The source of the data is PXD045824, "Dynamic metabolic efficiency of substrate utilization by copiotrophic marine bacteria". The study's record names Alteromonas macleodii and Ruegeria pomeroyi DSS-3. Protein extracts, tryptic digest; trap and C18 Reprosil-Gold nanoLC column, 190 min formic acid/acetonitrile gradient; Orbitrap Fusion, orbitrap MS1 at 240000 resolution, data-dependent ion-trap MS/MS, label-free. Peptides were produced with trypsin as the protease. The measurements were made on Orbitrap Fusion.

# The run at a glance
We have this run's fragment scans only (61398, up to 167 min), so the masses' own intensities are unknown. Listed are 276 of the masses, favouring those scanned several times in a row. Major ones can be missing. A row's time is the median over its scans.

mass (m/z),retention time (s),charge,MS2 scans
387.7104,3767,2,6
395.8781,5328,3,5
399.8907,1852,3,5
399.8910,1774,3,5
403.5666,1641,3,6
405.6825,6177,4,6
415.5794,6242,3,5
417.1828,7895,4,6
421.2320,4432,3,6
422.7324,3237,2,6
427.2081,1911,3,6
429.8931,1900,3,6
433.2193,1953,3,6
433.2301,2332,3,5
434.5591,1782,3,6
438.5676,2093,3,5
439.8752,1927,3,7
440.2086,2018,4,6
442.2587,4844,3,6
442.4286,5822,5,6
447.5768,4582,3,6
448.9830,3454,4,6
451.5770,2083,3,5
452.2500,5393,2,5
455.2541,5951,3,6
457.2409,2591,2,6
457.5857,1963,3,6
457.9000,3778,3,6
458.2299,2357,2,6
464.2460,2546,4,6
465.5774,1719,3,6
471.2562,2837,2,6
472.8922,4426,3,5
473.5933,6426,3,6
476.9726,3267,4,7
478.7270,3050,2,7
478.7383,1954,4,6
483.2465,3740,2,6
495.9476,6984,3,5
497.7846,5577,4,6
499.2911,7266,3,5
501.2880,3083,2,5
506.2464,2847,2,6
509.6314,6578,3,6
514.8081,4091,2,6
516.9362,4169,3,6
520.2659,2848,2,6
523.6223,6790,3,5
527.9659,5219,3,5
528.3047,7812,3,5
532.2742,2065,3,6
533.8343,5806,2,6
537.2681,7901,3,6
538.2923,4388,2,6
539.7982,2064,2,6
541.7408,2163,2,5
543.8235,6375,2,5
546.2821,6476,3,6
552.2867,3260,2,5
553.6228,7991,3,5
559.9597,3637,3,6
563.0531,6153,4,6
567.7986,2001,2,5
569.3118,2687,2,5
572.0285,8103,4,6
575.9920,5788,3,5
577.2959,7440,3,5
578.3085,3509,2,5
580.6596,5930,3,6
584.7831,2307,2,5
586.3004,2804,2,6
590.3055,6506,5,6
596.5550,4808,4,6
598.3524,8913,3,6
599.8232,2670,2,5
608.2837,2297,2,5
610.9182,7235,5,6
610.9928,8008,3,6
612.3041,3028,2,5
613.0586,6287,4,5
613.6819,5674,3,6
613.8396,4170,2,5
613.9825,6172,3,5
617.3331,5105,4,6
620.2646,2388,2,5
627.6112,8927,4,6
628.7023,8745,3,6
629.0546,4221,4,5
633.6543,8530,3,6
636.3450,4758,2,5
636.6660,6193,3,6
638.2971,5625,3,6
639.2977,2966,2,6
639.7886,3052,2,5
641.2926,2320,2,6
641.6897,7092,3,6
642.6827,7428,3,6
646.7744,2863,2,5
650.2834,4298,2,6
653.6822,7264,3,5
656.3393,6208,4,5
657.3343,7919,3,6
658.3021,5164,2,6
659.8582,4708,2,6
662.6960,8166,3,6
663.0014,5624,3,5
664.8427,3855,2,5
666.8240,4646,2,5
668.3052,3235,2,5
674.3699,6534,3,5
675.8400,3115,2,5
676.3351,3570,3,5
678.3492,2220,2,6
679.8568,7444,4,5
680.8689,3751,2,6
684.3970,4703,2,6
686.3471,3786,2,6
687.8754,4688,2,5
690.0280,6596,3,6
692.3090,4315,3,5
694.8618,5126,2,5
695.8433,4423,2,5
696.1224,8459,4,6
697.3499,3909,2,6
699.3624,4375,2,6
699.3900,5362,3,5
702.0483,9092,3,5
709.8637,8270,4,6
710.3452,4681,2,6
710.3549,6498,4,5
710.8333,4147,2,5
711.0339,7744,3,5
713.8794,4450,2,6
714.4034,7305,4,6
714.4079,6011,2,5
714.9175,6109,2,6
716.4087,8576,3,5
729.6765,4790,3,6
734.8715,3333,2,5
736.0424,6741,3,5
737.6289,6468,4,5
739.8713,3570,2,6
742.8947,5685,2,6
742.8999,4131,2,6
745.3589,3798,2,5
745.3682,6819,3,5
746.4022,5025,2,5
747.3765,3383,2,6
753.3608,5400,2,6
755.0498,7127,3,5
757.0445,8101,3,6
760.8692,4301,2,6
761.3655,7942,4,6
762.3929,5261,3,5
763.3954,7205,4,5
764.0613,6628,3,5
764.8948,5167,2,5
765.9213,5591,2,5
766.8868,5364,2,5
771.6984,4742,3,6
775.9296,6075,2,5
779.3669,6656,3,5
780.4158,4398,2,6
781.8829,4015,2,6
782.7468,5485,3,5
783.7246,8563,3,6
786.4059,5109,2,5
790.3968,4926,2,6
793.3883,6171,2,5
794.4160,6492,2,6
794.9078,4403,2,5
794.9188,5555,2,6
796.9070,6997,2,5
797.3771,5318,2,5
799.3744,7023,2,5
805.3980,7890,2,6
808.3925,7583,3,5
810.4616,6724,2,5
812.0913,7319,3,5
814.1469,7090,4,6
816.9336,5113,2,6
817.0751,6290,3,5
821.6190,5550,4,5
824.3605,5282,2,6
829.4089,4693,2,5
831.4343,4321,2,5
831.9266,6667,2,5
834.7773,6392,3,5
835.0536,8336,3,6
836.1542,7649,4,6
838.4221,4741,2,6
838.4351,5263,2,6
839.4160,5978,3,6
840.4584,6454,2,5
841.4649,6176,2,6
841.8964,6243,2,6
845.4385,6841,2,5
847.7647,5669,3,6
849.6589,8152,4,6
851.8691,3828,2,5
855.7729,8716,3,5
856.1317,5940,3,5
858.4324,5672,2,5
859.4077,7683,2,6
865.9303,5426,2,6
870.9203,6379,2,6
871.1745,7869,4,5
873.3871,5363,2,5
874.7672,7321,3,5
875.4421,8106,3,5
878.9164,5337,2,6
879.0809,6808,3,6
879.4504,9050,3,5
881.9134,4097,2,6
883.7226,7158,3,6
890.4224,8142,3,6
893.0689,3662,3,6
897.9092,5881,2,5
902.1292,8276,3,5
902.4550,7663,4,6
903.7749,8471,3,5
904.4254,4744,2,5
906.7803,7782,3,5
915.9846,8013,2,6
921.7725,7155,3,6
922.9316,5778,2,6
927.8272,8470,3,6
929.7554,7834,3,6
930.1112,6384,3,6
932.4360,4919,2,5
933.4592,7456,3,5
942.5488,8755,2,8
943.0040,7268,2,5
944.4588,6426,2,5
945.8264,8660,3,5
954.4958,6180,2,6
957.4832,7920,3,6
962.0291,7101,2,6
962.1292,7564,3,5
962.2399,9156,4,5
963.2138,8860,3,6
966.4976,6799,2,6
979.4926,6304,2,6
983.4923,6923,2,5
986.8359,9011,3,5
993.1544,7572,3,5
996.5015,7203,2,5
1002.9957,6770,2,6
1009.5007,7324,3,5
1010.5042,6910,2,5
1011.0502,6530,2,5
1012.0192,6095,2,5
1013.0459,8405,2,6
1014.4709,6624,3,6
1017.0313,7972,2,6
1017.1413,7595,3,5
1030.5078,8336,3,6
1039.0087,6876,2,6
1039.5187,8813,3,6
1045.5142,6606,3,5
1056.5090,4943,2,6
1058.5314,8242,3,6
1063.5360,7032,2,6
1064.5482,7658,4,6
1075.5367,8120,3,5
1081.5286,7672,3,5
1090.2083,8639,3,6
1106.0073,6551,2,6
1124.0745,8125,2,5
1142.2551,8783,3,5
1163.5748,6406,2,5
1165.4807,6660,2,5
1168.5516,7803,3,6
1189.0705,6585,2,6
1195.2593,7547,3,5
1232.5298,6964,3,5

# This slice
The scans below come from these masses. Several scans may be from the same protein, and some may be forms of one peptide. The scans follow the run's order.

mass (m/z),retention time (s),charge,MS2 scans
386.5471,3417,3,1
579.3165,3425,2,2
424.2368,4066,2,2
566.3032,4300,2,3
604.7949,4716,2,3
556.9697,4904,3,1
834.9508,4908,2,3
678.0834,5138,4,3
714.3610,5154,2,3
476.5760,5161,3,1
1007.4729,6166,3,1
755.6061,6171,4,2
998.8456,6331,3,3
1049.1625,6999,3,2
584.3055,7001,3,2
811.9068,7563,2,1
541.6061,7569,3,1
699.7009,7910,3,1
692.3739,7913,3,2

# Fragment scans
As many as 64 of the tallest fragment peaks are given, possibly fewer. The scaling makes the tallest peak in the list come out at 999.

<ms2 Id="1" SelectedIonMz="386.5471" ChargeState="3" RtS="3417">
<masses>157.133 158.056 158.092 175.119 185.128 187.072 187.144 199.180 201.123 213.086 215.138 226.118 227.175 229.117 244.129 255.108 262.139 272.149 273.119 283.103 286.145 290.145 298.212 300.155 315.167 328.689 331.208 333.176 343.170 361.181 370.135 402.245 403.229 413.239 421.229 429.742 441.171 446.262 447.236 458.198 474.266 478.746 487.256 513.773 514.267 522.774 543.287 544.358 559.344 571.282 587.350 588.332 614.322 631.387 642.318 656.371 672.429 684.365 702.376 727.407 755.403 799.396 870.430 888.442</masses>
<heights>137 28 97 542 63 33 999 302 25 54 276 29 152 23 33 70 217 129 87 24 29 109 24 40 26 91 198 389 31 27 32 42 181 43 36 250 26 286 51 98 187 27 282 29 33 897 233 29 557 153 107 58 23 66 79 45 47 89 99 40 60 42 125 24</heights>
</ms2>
Putative peptide: LADRDLALDR (very strong)
From: Glycine dehydrogenase (decarboxylating) (gcvP, Q5LLG8)
Fragment matches:
- y1, 175.12
- y2, 290.15
- y3, 403.23
- y4, 474.27
- y5, 587.35
- y6, 702.38
- y7 2+, 429.74
- y8 2+, 487.26
- y9 2+, 522.77
- b2, 185.13
- b3, 300.16
- b5, 571.28
- b5 2+, 286.15
- b6, 684.37
- b7, 755.40
- y1-NH3, 158.09
- y2-NH3, 273.12
- y7-NH3 2+, 421.23
- y8-NH3 2+, 478.75
- y9-H2O 2+, 513.77
- a2, 157.13
- a5, 543.29
- a6, 656.37
- a7, 727.41
- int. AD, 187.07
- int. DL-CO, 201.12
- int. DL, 229.12
- int. LAL, 298.21
- int. ADR, 343.17
- int. DLAL, 413.24
- int. ADRD, 458.20
Probably co-isolated: TLIIADK/2 at m/z 387.24, with b2 215.14, y2 262.14, y3 333.18, y4 446.26, y5 559.34, y6 672.43

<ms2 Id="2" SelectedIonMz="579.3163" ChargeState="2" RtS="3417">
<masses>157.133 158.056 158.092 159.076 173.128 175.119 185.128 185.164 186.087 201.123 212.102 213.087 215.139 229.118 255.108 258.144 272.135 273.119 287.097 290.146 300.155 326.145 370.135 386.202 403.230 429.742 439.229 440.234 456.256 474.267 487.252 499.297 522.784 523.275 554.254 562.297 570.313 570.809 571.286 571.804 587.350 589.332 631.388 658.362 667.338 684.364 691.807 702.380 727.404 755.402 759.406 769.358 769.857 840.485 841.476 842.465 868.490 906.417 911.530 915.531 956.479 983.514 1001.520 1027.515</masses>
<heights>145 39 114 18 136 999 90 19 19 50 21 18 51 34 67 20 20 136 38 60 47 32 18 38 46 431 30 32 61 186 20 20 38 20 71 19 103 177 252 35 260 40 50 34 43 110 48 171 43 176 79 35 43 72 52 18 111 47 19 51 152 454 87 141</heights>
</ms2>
The same neutral mass as scan 1, in a different charge state and at about the same time. The peaks in common include that scan's y1, y2, y3, y4, y5, y6, y7 2+ and y8 2+.
Putative peptide: LADRDLALDR (very strong)
From: Glycine dehydrogenase (decarboxylating) (gcvP, Q5LLG8)
Fragment matches:
- y1, 175.12
- y2, 290.15
- y3, 403.23
- y4, 474.27
- y5, 587.35
- y6, 702.38
- y7 2+, 429.74
- y8 2+, 487.25
- b2, 185.13
- b3, 300.16
- b4, 456.26
- b5, 571.29
- b6, 684.36
- b7, 755.40
- b8, 868.49
- b9, 983.51
- y1-NH3, 158.09
- y2-H2O, 272.14
- y2-NH3, 273.12
- y3-NH3, 386.20
- y8-NH3, 956.48
- y9-NH3, 1027.52
- b4-NH3, 439.23
- b5-NH3, 554.25
- b6-NH3, 667.34
- a2, 157.13
- a7, 727.40
- prec-H2O 2+, 570.31
- prec-NH3 2+, 570.81
- int. DL, 229.12
Probably co-isolated: SIGVGQYQHDVDQHR/3 at m/z 580.28, with b2 201.12, b3 258.14, y3 440.23, y6 769.36, y7 906.42

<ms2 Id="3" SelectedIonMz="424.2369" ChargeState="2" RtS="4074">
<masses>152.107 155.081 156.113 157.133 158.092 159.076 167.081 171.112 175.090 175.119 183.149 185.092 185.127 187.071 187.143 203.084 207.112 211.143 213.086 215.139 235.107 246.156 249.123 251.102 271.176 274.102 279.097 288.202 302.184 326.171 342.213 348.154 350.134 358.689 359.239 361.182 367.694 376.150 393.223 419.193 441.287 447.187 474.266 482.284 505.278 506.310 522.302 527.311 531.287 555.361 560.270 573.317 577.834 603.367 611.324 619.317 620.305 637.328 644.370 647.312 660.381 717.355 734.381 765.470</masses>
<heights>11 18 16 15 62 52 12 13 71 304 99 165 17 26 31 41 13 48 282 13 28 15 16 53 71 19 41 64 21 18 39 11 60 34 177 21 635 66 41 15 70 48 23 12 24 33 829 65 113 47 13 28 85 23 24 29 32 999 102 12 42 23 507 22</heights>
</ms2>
Putative peptide: LPDYALR (very strong)
From: Glycine dehydrogenase (decarboxylating) (gcvP, Q5LLG8)
Fragment matches:
- y1, 175.12
- y2, 288.20
- y3, 359.24
- y4, 522.30
- y5, 637.33
- y6, 734.38
- y6 2+, 367.69
- b2, 211.14
- b3, 326.17
- b5, 560.27
- y1-NH3, 158.09
- y2-NH3, 271.18
- y3-NH3, 342.21
- y4-NH3, 505.28
- y5-H2O, 619.32
- y5-NH3, 620.31
- y6-NH3, 717.36
- y6-H2O 2+, 358.69
- a2, 183.15
- int. AL-CO, 157.13
- int. PD-CO, 185.09
- int. AL, 185.13
- int. YA-CO, 207.11
- int. PD, 213.09
- int. YA, 235.11
- int. DY-CO, 251.10
- int. DY, 279.10
- int. DYA, 350.13
- int. PDY, 376.15
- int. PDYA, 447.19
Probably co-isolated: AMLGLADR/2 at m/z 423.73, with b2 203.08, y3 361.18, y4 474.27, y5 531.29, y6 644.37

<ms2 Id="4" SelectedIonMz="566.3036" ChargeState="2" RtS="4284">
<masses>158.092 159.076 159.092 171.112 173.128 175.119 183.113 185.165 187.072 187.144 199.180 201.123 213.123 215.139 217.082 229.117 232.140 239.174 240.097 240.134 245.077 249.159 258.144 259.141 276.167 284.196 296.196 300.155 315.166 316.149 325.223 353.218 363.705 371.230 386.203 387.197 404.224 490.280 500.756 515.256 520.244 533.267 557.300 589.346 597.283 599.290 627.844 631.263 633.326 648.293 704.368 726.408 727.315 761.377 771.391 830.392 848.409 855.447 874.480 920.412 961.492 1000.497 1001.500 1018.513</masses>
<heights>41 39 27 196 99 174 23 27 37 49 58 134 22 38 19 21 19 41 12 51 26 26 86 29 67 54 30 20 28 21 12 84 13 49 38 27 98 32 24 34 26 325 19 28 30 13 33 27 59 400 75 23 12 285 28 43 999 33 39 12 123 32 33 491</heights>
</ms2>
Putative peptide: IGISLDEQTR (very strong)
From: Glycine dehydrogenase (decarboxylating) (gcvP, Q5LLG8)
Fragment matches:
- y1, 175.12
- y2, 276.17
- y3, 404.22
- y4, 533.27
- y5, 648.29
- y6, 761.38
- y7, 848.41
- y8, 961.49
- y9, 1018.51
- b2, 171.11
- b3, 284.20
- b4, 371.23
- y1-NH3, 158.09
- y2-NH3, 259.14
- y3-NH3, 387.20
- y4-H2O, 515.26
- y5-NH3, 631.26
- y7-H2O, 830.39
- y9-H2O, 1000.50
- y9-H2O 2+, 500.76
- b4-H2O, 353.22
- prec-H2O 2+, 557.30
- int. IS-CO, 173.13
- int. IS-H2O, 183.11
- int. IS, 201.12
- int. DE-CO, 217.08
- int. LD, 229.12
- int. GIS-H2O, 240.13
- int. DE, 245.08
- int. GIS, 258.14
- int. SLD, 316.15
- y9-H2O M+1, 1001.50

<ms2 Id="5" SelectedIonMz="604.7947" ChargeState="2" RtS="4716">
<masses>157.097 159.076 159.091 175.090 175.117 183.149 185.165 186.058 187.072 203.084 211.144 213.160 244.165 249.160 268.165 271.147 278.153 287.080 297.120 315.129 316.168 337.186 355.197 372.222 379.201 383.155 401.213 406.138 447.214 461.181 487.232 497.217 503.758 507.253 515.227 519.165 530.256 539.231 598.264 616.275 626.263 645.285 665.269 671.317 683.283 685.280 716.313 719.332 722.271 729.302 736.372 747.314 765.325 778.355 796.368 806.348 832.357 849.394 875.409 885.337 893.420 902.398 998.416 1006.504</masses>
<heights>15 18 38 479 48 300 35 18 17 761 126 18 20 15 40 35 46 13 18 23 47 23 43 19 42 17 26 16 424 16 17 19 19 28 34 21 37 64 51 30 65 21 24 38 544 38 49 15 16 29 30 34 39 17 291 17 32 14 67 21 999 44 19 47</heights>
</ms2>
Putative peptide: AMIPLGSC[Carbamidomethyl]TMK (very strong)
From: Glycine dehydrogenase (decarboxylating) (gcvP, Q5LLG8)
Fragment matches:
- y2, 278.15
- y3, 379.20
- y4, 539.23
- y5, 626.26
- y6, 683.28
- y7, 796.37
- y8, 893.42
- y8 2+, 447.21
- y9, 1006.50
- y9 2+, 503.76
- b2, 203.08
- b3, 316.17
- y6-H2O, 665.27
- y7-H2O, 778.36
- y8-H2O, 875.41
- a2, 175.09
- int. IP-CO, 183.15
- int. IP, 211.14
- int. PLG, 268.17
- int. PLGS, 355.20
- int. GSC[Carbamidomethyl]T, 406.14
- int. PLGSC[Carbamidomethyl], 515.23
- int. PLGSC[Carbamidomethyl]T, 616.28

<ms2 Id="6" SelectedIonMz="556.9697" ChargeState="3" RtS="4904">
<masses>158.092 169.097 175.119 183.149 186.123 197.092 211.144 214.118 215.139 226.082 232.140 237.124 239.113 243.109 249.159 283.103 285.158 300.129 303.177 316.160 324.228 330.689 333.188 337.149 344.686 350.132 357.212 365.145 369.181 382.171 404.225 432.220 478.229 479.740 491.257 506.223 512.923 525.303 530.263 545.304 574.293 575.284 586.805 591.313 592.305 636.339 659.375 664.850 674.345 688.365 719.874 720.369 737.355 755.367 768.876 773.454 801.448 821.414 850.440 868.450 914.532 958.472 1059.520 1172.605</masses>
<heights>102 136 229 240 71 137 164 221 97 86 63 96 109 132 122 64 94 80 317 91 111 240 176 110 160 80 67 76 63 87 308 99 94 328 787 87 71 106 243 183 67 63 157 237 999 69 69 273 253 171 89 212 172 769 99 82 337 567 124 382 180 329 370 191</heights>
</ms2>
Putative peptide: LKDAYPILYTSATGR (very strong)
From: Glycine dehydrogenase (decarboxylating) (gcvP, Q5LLG8)
Fragment matches:
- y1, 175.12
- y2, 232.14
- y3, 333.19
- y4, 404.23
- y5, 491.26
- y6, 592.31
- y7, 755.37
- y8, 868.45
- b3, 357.21
- b5, 591.31
- b6, 688.37
- b6 2+, 344.69
- b7, 801.45
- b8, 914.53
- y1-NH3, 158.09
- y3-NH3, 316.16
- y5-H2O 2+, 237.12
- y7-H2O, 737.36
- y7-H2O 2+, 369.18
- y8-H2O, 850.44
- a7, 773.45
- int. PI-CO, 183.15
- int. PI, 211.14
- int. PIL, 324.23
- int. DAY, 350.13
- int. KDAY, 478.23
Probably co-isolated: VNQGVITHFELEQR/3 at m/z 557.29, with b2 214.12, y2 303.18, y3 432.22, y4 545.30, y5 674.35, y6 821.41, y7 958.47, y8 1059.52, y9 1172.61

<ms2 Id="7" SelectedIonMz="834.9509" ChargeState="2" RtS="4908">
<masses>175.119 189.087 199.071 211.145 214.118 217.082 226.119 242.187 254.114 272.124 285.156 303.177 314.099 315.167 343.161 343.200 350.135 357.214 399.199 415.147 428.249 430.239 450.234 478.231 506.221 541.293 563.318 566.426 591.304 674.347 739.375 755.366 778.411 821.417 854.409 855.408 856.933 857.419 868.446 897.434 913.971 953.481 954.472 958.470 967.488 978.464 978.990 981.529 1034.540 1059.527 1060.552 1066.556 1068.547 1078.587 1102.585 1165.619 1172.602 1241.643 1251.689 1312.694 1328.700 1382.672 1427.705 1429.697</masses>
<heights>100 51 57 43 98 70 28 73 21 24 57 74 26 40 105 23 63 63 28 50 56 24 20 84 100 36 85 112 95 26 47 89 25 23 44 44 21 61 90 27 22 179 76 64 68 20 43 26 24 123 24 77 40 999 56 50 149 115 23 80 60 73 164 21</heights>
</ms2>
The same neutral mass as scan 6, in a different charge state and at about the same time. The peaks in common include scan 6's b3, b5, y1, y7 and y8.
Putative peptide: LKDAYPILYTSATGR (very strong)
From: Glycine dehydrogenase (decarboxylating) (gcvP, Q5LLG8)
Fragment matches:
- y1, 175.12
- y7, 755.37
- y8, 868.45
- y9, 981.53
- y10, 1078.59
- y11, 1241.64
- y12, 1312.69
- y13, 1427.71
- y14 2+, 778.41
- b2, 242.19
- b3, 357.21
- b4, 428.25
- b5, 591.30
- b9-NH3, 1060.55
- b14-NH3 2+, 739.38
- a5, 563.32
- int. TS, 189.09
- int. PI, 211.15
- int. KDA, 315.17
- int. DAY, 350.14
- int. KDAY, 478.23
Probably co-isolated: AAAAGC[Carbamidomethyl]VVIDNSSLYR/2 at m/z 833.91, with b3 214.12, b4 285.16, y8 967.49, y9 1066.56, y10 1165.62, y12 1382.67

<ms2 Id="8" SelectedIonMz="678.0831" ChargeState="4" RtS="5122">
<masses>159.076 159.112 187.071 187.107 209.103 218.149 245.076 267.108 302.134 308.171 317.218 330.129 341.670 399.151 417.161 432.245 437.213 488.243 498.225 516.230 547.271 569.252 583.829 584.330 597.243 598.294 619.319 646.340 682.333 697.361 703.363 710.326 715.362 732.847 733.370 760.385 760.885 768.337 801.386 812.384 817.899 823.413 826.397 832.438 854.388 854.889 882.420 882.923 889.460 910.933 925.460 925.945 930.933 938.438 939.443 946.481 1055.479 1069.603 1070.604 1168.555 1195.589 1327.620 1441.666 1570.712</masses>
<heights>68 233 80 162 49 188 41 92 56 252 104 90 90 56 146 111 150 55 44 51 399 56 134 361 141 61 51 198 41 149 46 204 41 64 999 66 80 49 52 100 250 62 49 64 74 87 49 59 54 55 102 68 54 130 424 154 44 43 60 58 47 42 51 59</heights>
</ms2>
Putative peptide: VAHEC[Carbamidomethyl]ILDTRPLNDEGGVSVDDVAK (very strong)
From: Glycine dehydrogenase (decarboxylating) (gcvP, Q5LLG8)
Fragment matches:
- y2, 218.15
- y3, 317.22
- y3 2+, 159.11
- y4, 432.25
- y5, 547.27
- y6, 646.34
- y7, 733.37
- y8, 832.44
- y9, 889.46
- y10, 946.48
- y22 3+, 801.39
- b3, 308.17
- b4, 437.21
- b5, 597.24
- b6, 710.33
- b7, 823.41
- b8, 938.44
- b10, 1195.59
- b10 2+, 598.29
- b12 2+, 703.36
- b13 2+, 760.39
- b14 2+, 817.90
- b15 2+, 882.42
- b16 2+, 910.93
- b17 2+, 939.44
- y7-H2O, 715.36
- b17-NH3 2+, 930.93
- a5, 569.25
- a6, 682.33
- int. EG-CO, 159.08
- int. EG, 187.07
- int. VS, 187.11
- int. AH, 209.10
- int. DE, 245.08
- int. HE, 267.11
- int. SVD, 302.13
- int. VDD, 330.13
- int. SVDD, 417.16
- b13 2+ M+1, 760.89
- b15 2+ M+1, 882.92

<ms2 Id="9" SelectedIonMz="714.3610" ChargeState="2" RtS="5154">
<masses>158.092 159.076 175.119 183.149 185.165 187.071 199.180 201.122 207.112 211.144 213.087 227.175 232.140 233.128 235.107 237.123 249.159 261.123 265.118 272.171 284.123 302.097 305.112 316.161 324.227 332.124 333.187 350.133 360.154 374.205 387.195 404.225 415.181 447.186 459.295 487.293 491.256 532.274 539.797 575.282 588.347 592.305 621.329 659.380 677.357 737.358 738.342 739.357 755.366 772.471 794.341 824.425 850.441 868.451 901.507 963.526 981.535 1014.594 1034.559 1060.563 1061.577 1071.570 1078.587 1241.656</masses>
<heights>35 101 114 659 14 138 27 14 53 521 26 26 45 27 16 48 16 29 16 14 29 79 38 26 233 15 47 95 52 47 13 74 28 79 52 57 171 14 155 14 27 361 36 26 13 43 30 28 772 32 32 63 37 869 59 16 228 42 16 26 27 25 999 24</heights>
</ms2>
Relative to scan 7, this peptide measures about 241.18 Da lighter. The peaks in common include that scan's y1, y7, y8, y9, y10 and y11. Shifted by that mass: scan 7's b4 to 187.07 (b2 here), b5 to 350.13 (b3 here).
Putative peptide: DAYPILYTSATGR (very strong)
From: Glycine dehydrogenase (decarboxylating) (gcvP, Q5LLG8)
Fragment matches:
- y1, 175.12
- y2, 232.14
- y3, 333.19
- y4, 404.23
- y5, 491.26
- y6, 592.31
- y7, 755.37
- y8, 868.45
- y9, 981.54
- y10, 1078.59
- y10 2+, 539.80
- y11, 1241.66
- y11 2+, 621.33
- b2, 187.07
- b3, 350.13
- b4, 447.19
- y1-NH3, 158.09
- y3-NH3, 316.16
- y4-NH3, 387.20
- y6-NH3, 575.28
- y7-H2O, 737.36
- y7-NH3, 738.34
- y8-H2O, 850.44
- y9-H2O, 963.53
- b3-H2O, 332.12
- a2, 159.08
- int. PI-CO, 183.15
- int. IL-CO, 199.18
- int. AY-CO, 207.11
- int. PI, 211.14
- int. IL, 227.18
- int. YP-CO, 233.13
- int. AY, 235.11
- int. YT-CO, 237.12
- int. YP, 261.12
- int. YT, 265.12
- int. PIL, 324.23
- int. YPI, 374.21
- int. YPIL, 487.29

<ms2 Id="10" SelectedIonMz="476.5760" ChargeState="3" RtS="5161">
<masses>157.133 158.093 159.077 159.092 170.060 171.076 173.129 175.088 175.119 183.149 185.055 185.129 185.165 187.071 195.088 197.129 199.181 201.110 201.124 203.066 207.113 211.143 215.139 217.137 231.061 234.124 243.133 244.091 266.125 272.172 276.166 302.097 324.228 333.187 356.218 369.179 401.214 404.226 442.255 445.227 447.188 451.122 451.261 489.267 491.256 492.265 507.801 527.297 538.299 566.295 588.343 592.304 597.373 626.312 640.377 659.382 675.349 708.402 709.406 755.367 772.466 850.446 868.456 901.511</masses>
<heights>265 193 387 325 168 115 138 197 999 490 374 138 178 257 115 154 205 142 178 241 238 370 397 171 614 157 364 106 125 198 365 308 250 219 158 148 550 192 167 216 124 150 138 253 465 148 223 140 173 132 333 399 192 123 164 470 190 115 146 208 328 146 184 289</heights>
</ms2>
The same neutral mass as scan 9, in a different charge state and at about the same time. Recurring here: scan 9's b4, y1, y3, y4, y5, y6, y7 and y8.
Putative peptide: DAYPILYTSATGR (very strong)
From: Glycine dehydrogenase (decarboxylating) (gcvP, Q5LLG8)
Fragment matches:
- y1, 175.12
- y3, 333.19
- y4, 404.23
- y5, 491.26
- y6, 592.30
- y7, 755.37
- y8, 868.46
- b2, 187.07
- b4, 447.19
- y1-NH3, 158.09
- y7-H2O 2+, 369.18
- y8-H2O, 850.45
- a2, 159.08
- int. PIL, 324.23
Probably co-isolated: DDALIELASTKPR/3 at m/z 476.93, with b2 231.06, y2 272.17, b3 302.10, y5 588.34, y6 659.38, y7 772.47, y8 901.51

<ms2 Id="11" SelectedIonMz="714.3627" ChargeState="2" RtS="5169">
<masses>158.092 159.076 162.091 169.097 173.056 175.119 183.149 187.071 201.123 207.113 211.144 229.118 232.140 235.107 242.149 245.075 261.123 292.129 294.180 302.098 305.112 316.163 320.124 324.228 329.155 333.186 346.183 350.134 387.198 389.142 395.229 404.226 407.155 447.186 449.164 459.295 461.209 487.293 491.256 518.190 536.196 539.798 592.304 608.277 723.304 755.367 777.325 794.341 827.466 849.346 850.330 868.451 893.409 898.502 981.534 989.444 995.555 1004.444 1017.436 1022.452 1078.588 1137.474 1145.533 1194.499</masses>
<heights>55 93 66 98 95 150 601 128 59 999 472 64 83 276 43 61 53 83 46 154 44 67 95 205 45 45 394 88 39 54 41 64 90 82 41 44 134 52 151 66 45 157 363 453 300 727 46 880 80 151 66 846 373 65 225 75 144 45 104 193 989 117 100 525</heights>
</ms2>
The same precursor as scan 9 and at about the same time. Recurring here: scan 9's y4, y5, y6, y7, y8, y9, y10 and y10 2+.
Putative peptide: DAYPILYTSATGR (very strong)
From: Glycine dehydrogenase (decarboxylating) (gcvP, Q5LLG8)
Fragment matches:
- y1, 175.12
- y2, 232.14
- y3, 333.19
- y4, 404.23
- y5, 491.26
- y6, 592.30
- y7, 755.37
- y8, 868.45
- y9, 981.53
- y10, 1078.59
- y10 2+, 539.80
- b2, 187.07
- b3, 350.13
- b4, 447.19
- y1-NH3, 158.09
- y3-NH3, 316.16
- y4-NH3, 387.20
- a2, 159.08
- int. PIL, 324.23
- int. YPIL, 487.29
Probably co-isolated: SFGDEVADFDNGR/2 at m/z 714.80, with b2 235.11, b3 292.13, y3 346.18, b4 407.16, y4 461.21, b5 536.20, y5 608.28, y6 723.30, y7 794.34, y8 893.41, y9 1022.45, y10 1137.47, y11 1194.50

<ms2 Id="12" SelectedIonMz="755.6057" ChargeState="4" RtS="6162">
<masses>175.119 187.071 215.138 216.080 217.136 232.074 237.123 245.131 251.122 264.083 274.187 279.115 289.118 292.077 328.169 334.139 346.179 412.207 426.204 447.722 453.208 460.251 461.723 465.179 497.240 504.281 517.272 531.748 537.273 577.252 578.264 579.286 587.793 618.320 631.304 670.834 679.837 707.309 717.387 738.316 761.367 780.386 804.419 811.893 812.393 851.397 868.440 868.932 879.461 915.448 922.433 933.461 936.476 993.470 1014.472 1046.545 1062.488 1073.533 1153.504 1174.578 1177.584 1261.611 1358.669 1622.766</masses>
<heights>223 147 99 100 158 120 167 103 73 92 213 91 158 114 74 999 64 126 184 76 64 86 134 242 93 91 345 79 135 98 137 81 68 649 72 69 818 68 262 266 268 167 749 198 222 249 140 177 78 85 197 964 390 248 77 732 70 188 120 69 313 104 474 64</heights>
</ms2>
Putative peptide: AEQHSANLAAC[Carbamidomethyl]MITYPSTHGVFEETVR (very strong)
From: Glycine dehydrogenase (decarboxylating) (gcvP, Q5LLG8)
Fragment matches:
- y1, 175.12
- y2, 274.19
- y4, 504.28
- y6, 780.39
- y7, 879.46
- y8, 936.48
- y9, 1073.53
- y9 2+, 537.27
- y10, 1174.58
- y10 2+, 587.79
- y11, 1261.61
- y11 2+, 631.30
- y12, 1358.67
- y12 2+, 679.84
- y13 2+, 761.37
- y14, 1622.77
- y14 2+, 811.89
- y15 2+, 868.44
- y15 3+, 579.29
- b7, 738.32
- b8, 851.40
- b8 2+, 426.20
- b9, 922.43
- b9 2+, 461.72
- b10, 993.47
- b10 2+, 497.24
- b11, 1153.50
- b11 2+, 577.25
- y12-H2O 2+, 670.83
- b9-NH3 2+, 453.21
- int. IT, 215.14
- int. MI-CO, 217.14
- int. AC[Carbamidomethyl], 232.07
- int. MI, 245.13
- int. C[Carbamidomethyl]M-CO, 264.08
- int. C[Carbamidomethyl]M, 292.08
- int. MIT-H2O, 328.17
- int. MIT, 346.18
- y14 2+ M+1, 812.39

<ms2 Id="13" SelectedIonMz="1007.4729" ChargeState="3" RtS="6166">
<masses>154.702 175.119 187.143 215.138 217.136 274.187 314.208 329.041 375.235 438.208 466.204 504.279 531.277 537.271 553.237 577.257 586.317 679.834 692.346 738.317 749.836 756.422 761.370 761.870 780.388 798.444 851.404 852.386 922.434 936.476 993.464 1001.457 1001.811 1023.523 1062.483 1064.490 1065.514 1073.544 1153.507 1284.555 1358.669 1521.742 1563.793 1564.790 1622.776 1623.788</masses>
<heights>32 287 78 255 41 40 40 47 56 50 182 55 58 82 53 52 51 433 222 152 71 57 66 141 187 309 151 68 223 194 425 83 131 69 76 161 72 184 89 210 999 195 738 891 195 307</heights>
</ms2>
Putative peptide: AEQHSANLAAC[Carbamidomethyl]MITYPSTHGVFEETVR with an M+1 precursor (very strong)
From: Glycine dehydrogenase (decarboxylating) (gcvP, Q5LLG8)
Fragment matches:
- y1, 175.12
- y2, 274.19
- y3, 375.24
- y4, 504.28
- y6, 780.39
- y8, 936.48
- y9, 1073.54
- y9 2+, 537.27
- y12, 1358.67
- y12 2+, 679.83
- y13, 1521.74
- y13 2+, 761.37
- y14, 1622.78
- b4, 466.20
- b5, 553.24
- b7, 738.32
- b8, 851.40
- b9, 922.43
- b10, 993.46
- b11, 1153.51
- b11 2+, 577.26
- b12, 1284.56
- b14 2+, 749.84
- a4, 438.21
- prec-NH3 3+, 1001.46
- int. IT-CO, 187.14
- int. IT, 215.14
- y13 2+ M+1, 761.87
- y14 M+1, 1623.79

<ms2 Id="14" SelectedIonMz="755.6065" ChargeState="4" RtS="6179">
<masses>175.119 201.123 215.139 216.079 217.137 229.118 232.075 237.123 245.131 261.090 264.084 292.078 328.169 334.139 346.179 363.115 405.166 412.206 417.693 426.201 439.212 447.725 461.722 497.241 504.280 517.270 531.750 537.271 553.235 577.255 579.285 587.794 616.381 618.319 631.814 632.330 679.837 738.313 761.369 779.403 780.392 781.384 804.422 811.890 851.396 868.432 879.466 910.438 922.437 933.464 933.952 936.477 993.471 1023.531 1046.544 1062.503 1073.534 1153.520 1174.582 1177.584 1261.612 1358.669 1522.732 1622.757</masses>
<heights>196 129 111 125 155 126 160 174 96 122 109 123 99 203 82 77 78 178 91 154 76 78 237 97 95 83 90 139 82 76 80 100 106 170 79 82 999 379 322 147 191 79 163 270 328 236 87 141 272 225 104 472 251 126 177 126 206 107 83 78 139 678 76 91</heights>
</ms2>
Same precursor as scan 12 and at about the same time. The peaks in common include scan 12's y10 2+, y11, y12, y12 2+, y13 2+, y14 2+, y15 2+ and y15 3+.
Putative peptide: AEQHSANLAAC[Carbamidomethyl]MITYPSTHGVFEETVR (very strong)
From: Glycine dehydrogenase (decarboxylating) (gcvP, Q5LLG8)
Fragment matches:
- y1, 175.12
- y4, 504.28
- y6, 780.39
- y8, 936.48
- y9, 1073.53
- y9 2+, 537.27
- y10, 1174.58
- y10 2+, 587.79
- y11, 1261.61
- y12, 1358.67
- y12 2+, 679.84
- y13 2+, 761.37
- y14 2+, 811.89
- y15 2+, 868.43
- y15 3+, 579.29
- y16 2+, 933.95
- b5, 553.24
- b7, 738.31
- b8, 851.40
- b8 2+, 426.20
- b9, 922.44
- b9 2+, 461.72
- b10, 993.47
- b10 2+, 497.24
- b11 2+, 577.26
- b8-NH3 2+, 417.69
- int. TV, 201.12
- int. IT, 215.14
- int. MI-CO, 217.14
- int. AC[Carbamidomethyl], 232.08
- int. MI, 245.13
- int. C[Carbamidomethyl]M-CO, 264.08
- int. C[Carbamidomethyl]M, 292.08
- int. MIT-H2O, 328.17
- int. MIT, 346.18
- int. AC[Carbamidomethyl]M, 363.12

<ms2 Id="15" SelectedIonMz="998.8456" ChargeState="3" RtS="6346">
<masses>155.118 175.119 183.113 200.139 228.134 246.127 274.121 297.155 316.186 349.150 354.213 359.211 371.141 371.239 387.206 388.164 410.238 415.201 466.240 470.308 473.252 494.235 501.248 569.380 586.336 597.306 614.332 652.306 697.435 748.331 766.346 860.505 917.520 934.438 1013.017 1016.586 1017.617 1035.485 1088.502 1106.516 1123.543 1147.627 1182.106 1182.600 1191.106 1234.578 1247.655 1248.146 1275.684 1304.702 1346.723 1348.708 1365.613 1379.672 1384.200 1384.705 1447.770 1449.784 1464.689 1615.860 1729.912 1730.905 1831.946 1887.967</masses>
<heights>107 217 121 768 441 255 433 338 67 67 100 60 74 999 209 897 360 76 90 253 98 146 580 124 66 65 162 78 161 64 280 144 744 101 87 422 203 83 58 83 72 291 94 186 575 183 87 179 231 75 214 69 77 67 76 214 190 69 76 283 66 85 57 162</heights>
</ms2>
Putative peptide: NIC[Carbamidomethyl]LIPTSAHGTNPATAQMVGYQVVPVR (very strong)
From: Glycine dehydrogenase (decarboxylating) (gcvP, Q5LLG8)
Fragment matches:
- y1, 175.12
- y3, 371.24
- y4, 470.31
- y5, 569.38
- y6, 697.44
- y7, 860.51
- y8, 917.52
- y9, 1016.59
- y10, 1147.63
- y11, 1275.68
- y12, 1346.72
- y13, 1447.77
- y15, 1615.86
- y16, 1729.91
- y18, 1887.97
- y19 2+, 1013.02
- y23 2+, 1191.11
- y24 2+, 1247.66
- y26 2+, 1384.20
- b2, 228.13
- b3, 388.16
- b4, 501.25
- b5, 614.33
- b13, 1379.67
- y3-NH3, 354.21
- y23-H2O 2+, 1182.11
- y23-NH3 2+, 1182.60
- b3-NH3, 371.14
- b5-NH3, 597.31
- a2, 200.14
- a4, 473.25
- a5, 586.34
- int. IC[Carbamidomethyl]-CO, 246.13
- int. IC[Carbamidomethyl], 274.12
- int. GYQ, 349.15
- int. IC[Carbamidomethyl]L, 387.21
- int. PTSAH, 494.24
- y24 2+ M+1, 1248.15
- y26 2+ M+1, 1384.71
- y16 M+1, 1730.91

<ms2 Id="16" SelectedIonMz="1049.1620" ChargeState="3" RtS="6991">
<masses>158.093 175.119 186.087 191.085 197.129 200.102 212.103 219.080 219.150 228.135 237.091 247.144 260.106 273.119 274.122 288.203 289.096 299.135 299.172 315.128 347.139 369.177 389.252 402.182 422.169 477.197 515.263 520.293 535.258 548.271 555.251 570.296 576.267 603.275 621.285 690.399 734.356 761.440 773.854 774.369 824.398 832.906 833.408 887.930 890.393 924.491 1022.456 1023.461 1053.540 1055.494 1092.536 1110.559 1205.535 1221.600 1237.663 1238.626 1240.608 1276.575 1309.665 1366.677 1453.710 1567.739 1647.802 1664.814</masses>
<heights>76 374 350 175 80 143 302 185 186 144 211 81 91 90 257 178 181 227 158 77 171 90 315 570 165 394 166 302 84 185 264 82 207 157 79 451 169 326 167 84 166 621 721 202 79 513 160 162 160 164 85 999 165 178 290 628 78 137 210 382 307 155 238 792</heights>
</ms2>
Putative peptide: LC[Carbamidomethyl]QITGYDAISMQPNSGAQGEYAGLMTIR (very strong)
From: Glycine dehydrogenase (decarboxylating) (gcvP, Q5LLG8)
Fragment matches:
- y1, 175.12
- y2, 288.20
- y3, 389.25
- y4, 520.29
- y6, 690.40
- y7, 761.44
- y8, 924.49
- y9, 1053.54
- y10, 1110.56
- y11, 1238.63
- y12, 1309.67
- y13, 1366.68
- y14, 1453.71
- y15, 1567.74
- y16, 1664.81
- y16 2+, 832.91
- b2, 274.12
- b3, 402.18
- b4, 515.26
- b9, 1022.46
- y1-NH3, 158.09
- y10-H2O, 1092.54
- y11-NH3, 1221.60
- y16-NH3, 1647.80
- y16-NH3 2+, 824.40
- y17-H2O 2+, 887.93
- b11-NH3, 1205.54
- int. QG, 186.09
- int. SM-CO, 191.09
- int. AQ, 200.10
- int. PN, 212.10
- int. SM, 219.08
- int. MQ, 260.11
- int. C[Carbamidomethyl]Q, 289.10
- int. PNS, 299.14
- int. QGE, 315.13
- int. SMQ, 347.14
- int. PNSGAQ, 555.25
- y16 2+ M+1, 833.41
- b9 M+1, 1023.46

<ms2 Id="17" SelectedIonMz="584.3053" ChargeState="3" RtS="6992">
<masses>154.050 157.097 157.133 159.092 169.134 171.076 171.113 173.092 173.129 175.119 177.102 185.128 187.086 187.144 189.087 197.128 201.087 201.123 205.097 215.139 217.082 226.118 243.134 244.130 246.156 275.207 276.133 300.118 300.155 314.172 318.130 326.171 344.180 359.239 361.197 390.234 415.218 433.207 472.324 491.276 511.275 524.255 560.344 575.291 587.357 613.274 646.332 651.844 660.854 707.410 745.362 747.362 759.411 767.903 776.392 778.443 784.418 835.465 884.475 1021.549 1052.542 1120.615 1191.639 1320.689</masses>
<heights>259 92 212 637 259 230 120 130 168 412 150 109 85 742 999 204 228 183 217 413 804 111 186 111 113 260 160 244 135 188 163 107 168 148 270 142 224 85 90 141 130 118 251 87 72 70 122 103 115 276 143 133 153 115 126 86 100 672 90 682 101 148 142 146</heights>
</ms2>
Putative peptide: SETIEAVWGAFGIDKK (very strong)
From: Glycine dehydrogenase (decarboxylating) (gcvP, Q5LLG8)
Fragment matches:
- y2, 275.21
- y3, 390.23
- y5, 560.34
- y6, 707.41
- y7, 778.44
- y8, 835.47
- y9, 1021.55
- y9 2+, 511.28
- y10, 1120.62
- y11, 1191.64
- y12, 1320.69
- y12 2+, 660.85
- b2, 217.08
- b3, 318.13
- y12-H2O 2+, 651.84
- y14-NH3 2+, 759.41
- b3-H2O, 300.12
- b6-H2O, 613.27
- a2, 189.09
- int. AV, 171.11
- int. EA-CO, 173.09
- int. FG-CO, 177.10
- int. TI-CO, 187.14
- int. TI-H2O, 197.13
- int. EA, 201.09
- int. FG, 205.10
- int. TI, 215.14
- int. IE, 243.13
- int. DK, 244.13
- int. GAF, 276.13
- int. EAV, 300.16
- int. IEA, 314.17
- int. ETI-H2O, 326.17
- int. ETI, 344.18
- int. TIEA, 415.22
- int. FGID, 433.21
- immonium W, 159.09

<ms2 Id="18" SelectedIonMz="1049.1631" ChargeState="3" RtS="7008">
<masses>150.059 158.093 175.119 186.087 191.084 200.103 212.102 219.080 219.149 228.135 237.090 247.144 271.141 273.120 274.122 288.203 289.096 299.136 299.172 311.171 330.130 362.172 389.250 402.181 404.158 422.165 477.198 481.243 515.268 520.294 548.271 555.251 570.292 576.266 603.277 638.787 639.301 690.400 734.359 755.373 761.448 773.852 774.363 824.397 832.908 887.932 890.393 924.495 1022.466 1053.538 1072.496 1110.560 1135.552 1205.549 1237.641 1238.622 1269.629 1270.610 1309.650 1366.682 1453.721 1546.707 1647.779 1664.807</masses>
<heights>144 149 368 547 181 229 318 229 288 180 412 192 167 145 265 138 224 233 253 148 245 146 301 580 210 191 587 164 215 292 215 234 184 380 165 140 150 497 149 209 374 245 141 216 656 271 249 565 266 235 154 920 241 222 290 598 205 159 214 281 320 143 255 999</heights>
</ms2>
Same precursor as scan 16 and at about the same time. Shared peaks include scan 16's y9, y10, y11, y12, y13, y14, y16 and y16 2+.
Putative peptide: LC[Carbamidomethyl]QITGYDAISMQPNSGAQGEYAGLMTIR (very strong)
From: Glycine dehydrogenase (decarboxylating) (gcvP, Q5LLG8)
Fragment matches:
- y1, 175.12
- y2, 288.20
- y3, 389.25
- y4, 520.29
- y6, 690.40
- y7, 761.45
- y8, 924.50
- y9, 1053.54
- y10, 1110.56
- y11, 1238.62
- y12, 1309.65
- y13, 1366.68
- y14, 1453.72
- y16, 1664.81
- y16 2+, 832.91
- b2, 274.12
- b3, 402.18
- b4, 515.27
- b9, 1022.47
- b10, 1135.55
- y1-NH3, 158.09
- y16-NH3, 1647.78
- y16-NH3 2+, 824.40
- y17-H2O 2+, 887.93
- b11-NH3, 1205.55
- int. QG, 186.09
- int. SM-CO, 191.08
- int. AQ, 200.10
- int. PN, 212.10
- int. SM, 219.08
- int. C[Carbamidomethyl]Q, 289.10
- int. PNS, 299.14
- int. PNSGAQ, 555.25

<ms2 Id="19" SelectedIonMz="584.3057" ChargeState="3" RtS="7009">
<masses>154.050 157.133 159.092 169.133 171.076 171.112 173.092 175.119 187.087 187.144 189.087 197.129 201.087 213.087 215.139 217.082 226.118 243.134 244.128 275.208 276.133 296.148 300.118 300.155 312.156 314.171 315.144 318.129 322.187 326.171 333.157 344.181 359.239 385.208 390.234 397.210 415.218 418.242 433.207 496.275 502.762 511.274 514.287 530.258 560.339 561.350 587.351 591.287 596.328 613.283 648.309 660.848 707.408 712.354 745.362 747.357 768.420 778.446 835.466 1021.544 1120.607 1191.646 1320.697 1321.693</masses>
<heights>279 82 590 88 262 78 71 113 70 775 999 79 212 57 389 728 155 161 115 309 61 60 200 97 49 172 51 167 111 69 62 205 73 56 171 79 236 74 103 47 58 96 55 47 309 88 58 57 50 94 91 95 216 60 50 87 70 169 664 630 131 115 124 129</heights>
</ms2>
The same precursor as scan 17 and at about the same time. The peaks in common include scan 17's y7, y8, y9, y9 2+, y10, y11, y12 and y12 2+.
Putative peptide: SETIEAVWGAFGIDKK (very strong)
From: Glycine dehydrogenase (decarboxylating) (gcvP, Q5LLG8)
Fragment matches:
- y2, 275.21
- y3, 390.23
- y5, 560.34
- y6, 707.41
- y7, 778.45
- y8, 835.47
- y9, 1021.54
- y9 2+, 511.27
- y10, 1120.61
- y11, 1191.65
- y11 2+, 596.33
- y12, 1320.70
- y12 2+, 660.85
- b2, 217.08
- b3, 318.13
- y9-NH3 2+, 502.76
- b3-H2O, 300.12
- b6-H2O, 613.28
- b7-H2O, 712.35
- a2, 189.09
- int. AV, 171.11
- int. EA-CO, 173.09
- int. TI-CO, 187.14
- int. TI-H2O, 197.13
- int. EA, 201.09
- int. TI, 215.14
- int. IE, 243.13
- int. DK, 244.13
- int. GAF, 276.13
- int. EAV, 300.16
- int. IEA, 314.17
- int. WGA, 315.14
- int. ETI-H2O, 326.17
- int. GAFG, 333.16
- int. ETI, 344.18
- int. TIEA, 415.22
- int. FGID, 433.21
- immonium W, 159.09
- y12 M+1, 1321.69

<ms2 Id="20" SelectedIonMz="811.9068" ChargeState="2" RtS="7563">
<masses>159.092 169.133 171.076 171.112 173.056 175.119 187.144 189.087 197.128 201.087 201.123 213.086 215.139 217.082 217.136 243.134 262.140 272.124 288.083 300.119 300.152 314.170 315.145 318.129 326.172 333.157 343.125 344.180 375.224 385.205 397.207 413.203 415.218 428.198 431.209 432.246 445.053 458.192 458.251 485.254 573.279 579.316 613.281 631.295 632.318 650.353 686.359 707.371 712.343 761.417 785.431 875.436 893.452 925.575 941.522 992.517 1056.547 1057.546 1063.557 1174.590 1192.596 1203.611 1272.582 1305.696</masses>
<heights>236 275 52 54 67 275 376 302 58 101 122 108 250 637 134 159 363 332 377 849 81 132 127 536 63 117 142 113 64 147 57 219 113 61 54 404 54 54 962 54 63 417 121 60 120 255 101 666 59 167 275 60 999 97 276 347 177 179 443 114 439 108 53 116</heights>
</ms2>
Against scan 17, the neutral mass is about 128.10 Da lighter. Shared peaks include scan 17's b2 and b3. Shifted by that mass: that scan's y3 to 262.14 (y2 here), y5 to 432.25 (y4 here), y6 to 579.32 (y5 here), y7 to 650.35 (y6 here), y8 to 707.37 (y7 here).
Putative peptide: SETIEAVWGAFGIDK (very strong)
From: Glycine dehydrogenase (decarboxylating) (gcvP, Q5LLG8)
Fragment matches:
- y2, 262.14
- y3, 375.22
- y4, 432.25
- y5, 579.32
- y6, 650.35
- y7, 707.37
- y8, 893.45
- y9, 992.52
- y10, 1063.56
- y11, 1192.60
- y12, 1305.70
- b2, 217.08
- b3, 318.13
- b4, 431.21
- b6, 631.30
- y4-NH3, 415.22
- y8-H2O, 875.44
- y11-H2O, 1174.59
- b3-H2O, 300.12
- b4-H2O, 413.20
- b6-H2O, 613.28
- b7-H2O, 712.34
- a2, 189.09
- int. AV, 171.11
- int. TI-CO, 187.14
- int. TI-H2O, 197.13
- int. EA, 201.09
- int. TI, 215.14
- int. IE, 243.13
- int. IEA, 314.17
- int. WGA, 315.15
- int. ETI-H2O, 326.17
- int. GAFG, 333.16
- int. ETI, 344.18
- immonium W, 159.09

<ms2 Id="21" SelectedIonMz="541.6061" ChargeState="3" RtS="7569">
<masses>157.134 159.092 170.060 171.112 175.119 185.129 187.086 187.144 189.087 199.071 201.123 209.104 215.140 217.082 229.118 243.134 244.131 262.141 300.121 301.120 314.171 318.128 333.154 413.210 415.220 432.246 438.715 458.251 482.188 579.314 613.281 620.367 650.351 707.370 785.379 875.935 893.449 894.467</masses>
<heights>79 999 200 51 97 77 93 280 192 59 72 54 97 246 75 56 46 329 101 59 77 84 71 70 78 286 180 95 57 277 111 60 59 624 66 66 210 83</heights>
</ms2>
The same neutral mass as scan 20, in a different charge state and at about the same time. The peaks in common include scan 20's b2, b3, y2, y4, y5, y6, y7 and y8.
Putative peptide: SETIEAVWGAFGIDK (very strong)
From: Glycine dehydrogenase (decarboxylating) (gcvP, Q5LLG8)
Fragment matches:
- y2, 262.14
- y4, 432.25
- y5, 579.31
- y6, 650.35
- y7, 707.37
- y8, 893.45
- b2, 217.08
- b3, 318.13
- y2-H2O, 244.13
- y4-NH3, 415.22
- y8-NH3 2+, 438.72
- b2-H2O, 199.07
- b3-H2O, 300.12
- b6-H2O, 613.28
- a2, 189.09
- int. AV, 171.11
- int. TI-CO, 187.14
- int. ID-CO, 201.12
- int. TI, 215.14
- int. ID, 229.12
- int. IE, 243.13
- int. IEA, 314.17
- int. GAFG, 333.15
- immonium W, 159.09

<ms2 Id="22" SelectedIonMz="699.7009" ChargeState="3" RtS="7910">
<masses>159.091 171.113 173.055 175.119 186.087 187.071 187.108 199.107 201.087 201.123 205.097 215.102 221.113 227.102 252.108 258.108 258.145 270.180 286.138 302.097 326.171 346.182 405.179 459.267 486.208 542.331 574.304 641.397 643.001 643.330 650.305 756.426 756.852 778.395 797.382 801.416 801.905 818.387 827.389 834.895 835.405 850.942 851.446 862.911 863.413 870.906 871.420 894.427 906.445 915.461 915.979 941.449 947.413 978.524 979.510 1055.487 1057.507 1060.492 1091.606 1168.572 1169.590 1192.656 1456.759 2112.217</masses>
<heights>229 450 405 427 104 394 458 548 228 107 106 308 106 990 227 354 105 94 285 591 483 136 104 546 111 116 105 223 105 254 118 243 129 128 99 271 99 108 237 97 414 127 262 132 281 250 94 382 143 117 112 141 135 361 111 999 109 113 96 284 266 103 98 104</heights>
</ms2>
Putative peptide: VAPEVFFDTITVDVGPLQK with a sodium ion in place of a proton (+21.982 Da); the site is not settled (weak)
From: Glycine dehydrogenase (decarboxylating) (gcvP, Q5LLG8), if the peptide is right
Fragment matches:
- y5, 542.33
- y6, 641.40
- y7, 778.40
- y9, 978.52
- y10, 1091.61
- y11, 1192.66
- y14 2+, 801.42
- y15 2+, 850.94
- y16 2+, 915.46
- y17 3+, 643.00
- b2, 171.11
- y2-NH3, 258.15

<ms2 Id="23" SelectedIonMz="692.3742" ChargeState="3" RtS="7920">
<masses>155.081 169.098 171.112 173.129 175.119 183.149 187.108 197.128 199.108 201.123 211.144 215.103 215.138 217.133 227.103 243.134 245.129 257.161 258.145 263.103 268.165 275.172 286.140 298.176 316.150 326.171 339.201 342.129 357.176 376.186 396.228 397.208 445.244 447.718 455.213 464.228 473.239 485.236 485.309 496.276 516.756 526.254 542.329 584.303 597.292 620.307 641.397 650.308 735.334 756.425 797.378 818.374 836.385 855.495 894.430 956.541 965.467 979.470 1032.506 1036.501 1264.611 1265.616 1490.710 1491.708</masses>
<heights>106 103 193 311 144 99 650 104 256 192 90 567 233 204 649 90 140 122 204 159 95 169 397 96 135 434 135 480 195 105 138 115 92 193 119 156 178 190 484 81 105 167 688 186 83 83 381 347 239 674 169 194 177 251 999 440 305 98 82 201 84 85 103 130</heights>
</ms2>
Putative peptide: VAPEVFFDTITVDVGPLQK (very strong)
From: Glycine dehydrogenase (decarboxylating) (gcvP, Q5LLG8)
Fragment matches:
- y2, 275.17
- y4, 485.31
- y5, 542.33
- y6, 641.40
- y7, 756.43
- y8, 855.50
- y9, 956.54
- b2, 171.11
- b3, 268.17
- b4, 397.21
- b5, 496.28
- y2-H2O, 257.16
- y2-NH3, 258.15
- int. TVD, 316.15
- int. PEV, 326.17
- int. PLQ, 339.20
- int. EVF, 376.19
- int. PEVF, 473.24
- int. PEVFF, 620.31
- int. PEVFFD, 735.33
Probably co-isolated: DVAAAGVPEDLAAPFWSMAR/3 at m/z 692.01, with y1 175.12, b2 215.10, b3 286.14, b4 357.18, y4 464.23, b6 485.24, b7 584.30, y5 650.31, y6 797.38, y7 894.43, y8 965.47, y9 1036.50, y11 1264.61, y13 1490.71

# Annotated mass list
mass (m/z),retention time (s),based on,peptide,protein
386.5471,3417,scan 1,LADRDLALDR,gcvP
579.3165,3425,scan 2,LADRDLALDR,gcvP
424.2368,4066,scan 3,LPDYALR,gcvP
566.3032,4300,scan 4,IGISLDEQTR,gcvP
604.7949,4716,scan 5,AMIPLGSC[Carbamidomethyl]TMK,gcvP
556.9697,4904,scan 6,LKDAYPILYTSATGR,gcvP
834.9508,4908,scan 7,LKDAYPILYTSATGR,gcvP
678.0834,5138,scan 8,VAHEC[Carbamidomethyl]ILDTRPLNDEGGVSVDDVAK,gcvP
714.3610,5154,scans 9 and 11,DAYPILYTSATGR,gcvP
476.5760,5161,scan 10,DAYPILYTSATGR,gcvP
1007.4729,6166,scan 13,AEQHSANLAAC[Carbamidomethyl]MITYPSTHGVFEETVR with an M+1 precursor,gcvP
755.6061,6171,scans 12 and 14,AEQHSANLAAC[Carbamidomethyl]MITYPSTHGVFEETVR,gcvP
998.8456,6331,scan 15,NIC[Carbamidomethyl]LIPTSAHGTNPATAQMVGYQVVPVR,gcvP
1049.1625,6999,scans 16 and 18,LC[Carbamidomethyl]QITGYDAISMQPNSGAQGEYAGLMTIR,gcvP
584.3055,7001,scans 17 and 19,SETIEAVWGAFGIDKK,gcvP
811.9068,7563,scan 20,SETIEAVWGAFGIDK,gcvP
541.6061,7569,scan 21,SETIEAVWGAFGIDK,gcvP
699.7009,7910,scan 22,VAPEVFFDTITVDVGPLQK with a sodium ion in place of a proton (+21.982 Da); the site is not settled (only a guess),"gcvP, if the peptide is right"
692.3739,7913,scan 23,VAPEVFFDTITVDVGPLQK,gcvP

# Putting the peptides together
- Scans 1, 2, 3, 4, 5, 6, 7, 8, 9, 10, 11, 12, 13, 14, 15, 16, 17, 18, 19, 20, 21 and 23: 13 peptides of Glycine dehydrogenase (decarboxylating) (gcvP, Q5LLG8). These scans cover residues 382-400, 421-446, 457-463, 489-509, 550-578, 590-617, 633-659 and 785-824 of its 952 residues. Scan 22 may belong here too.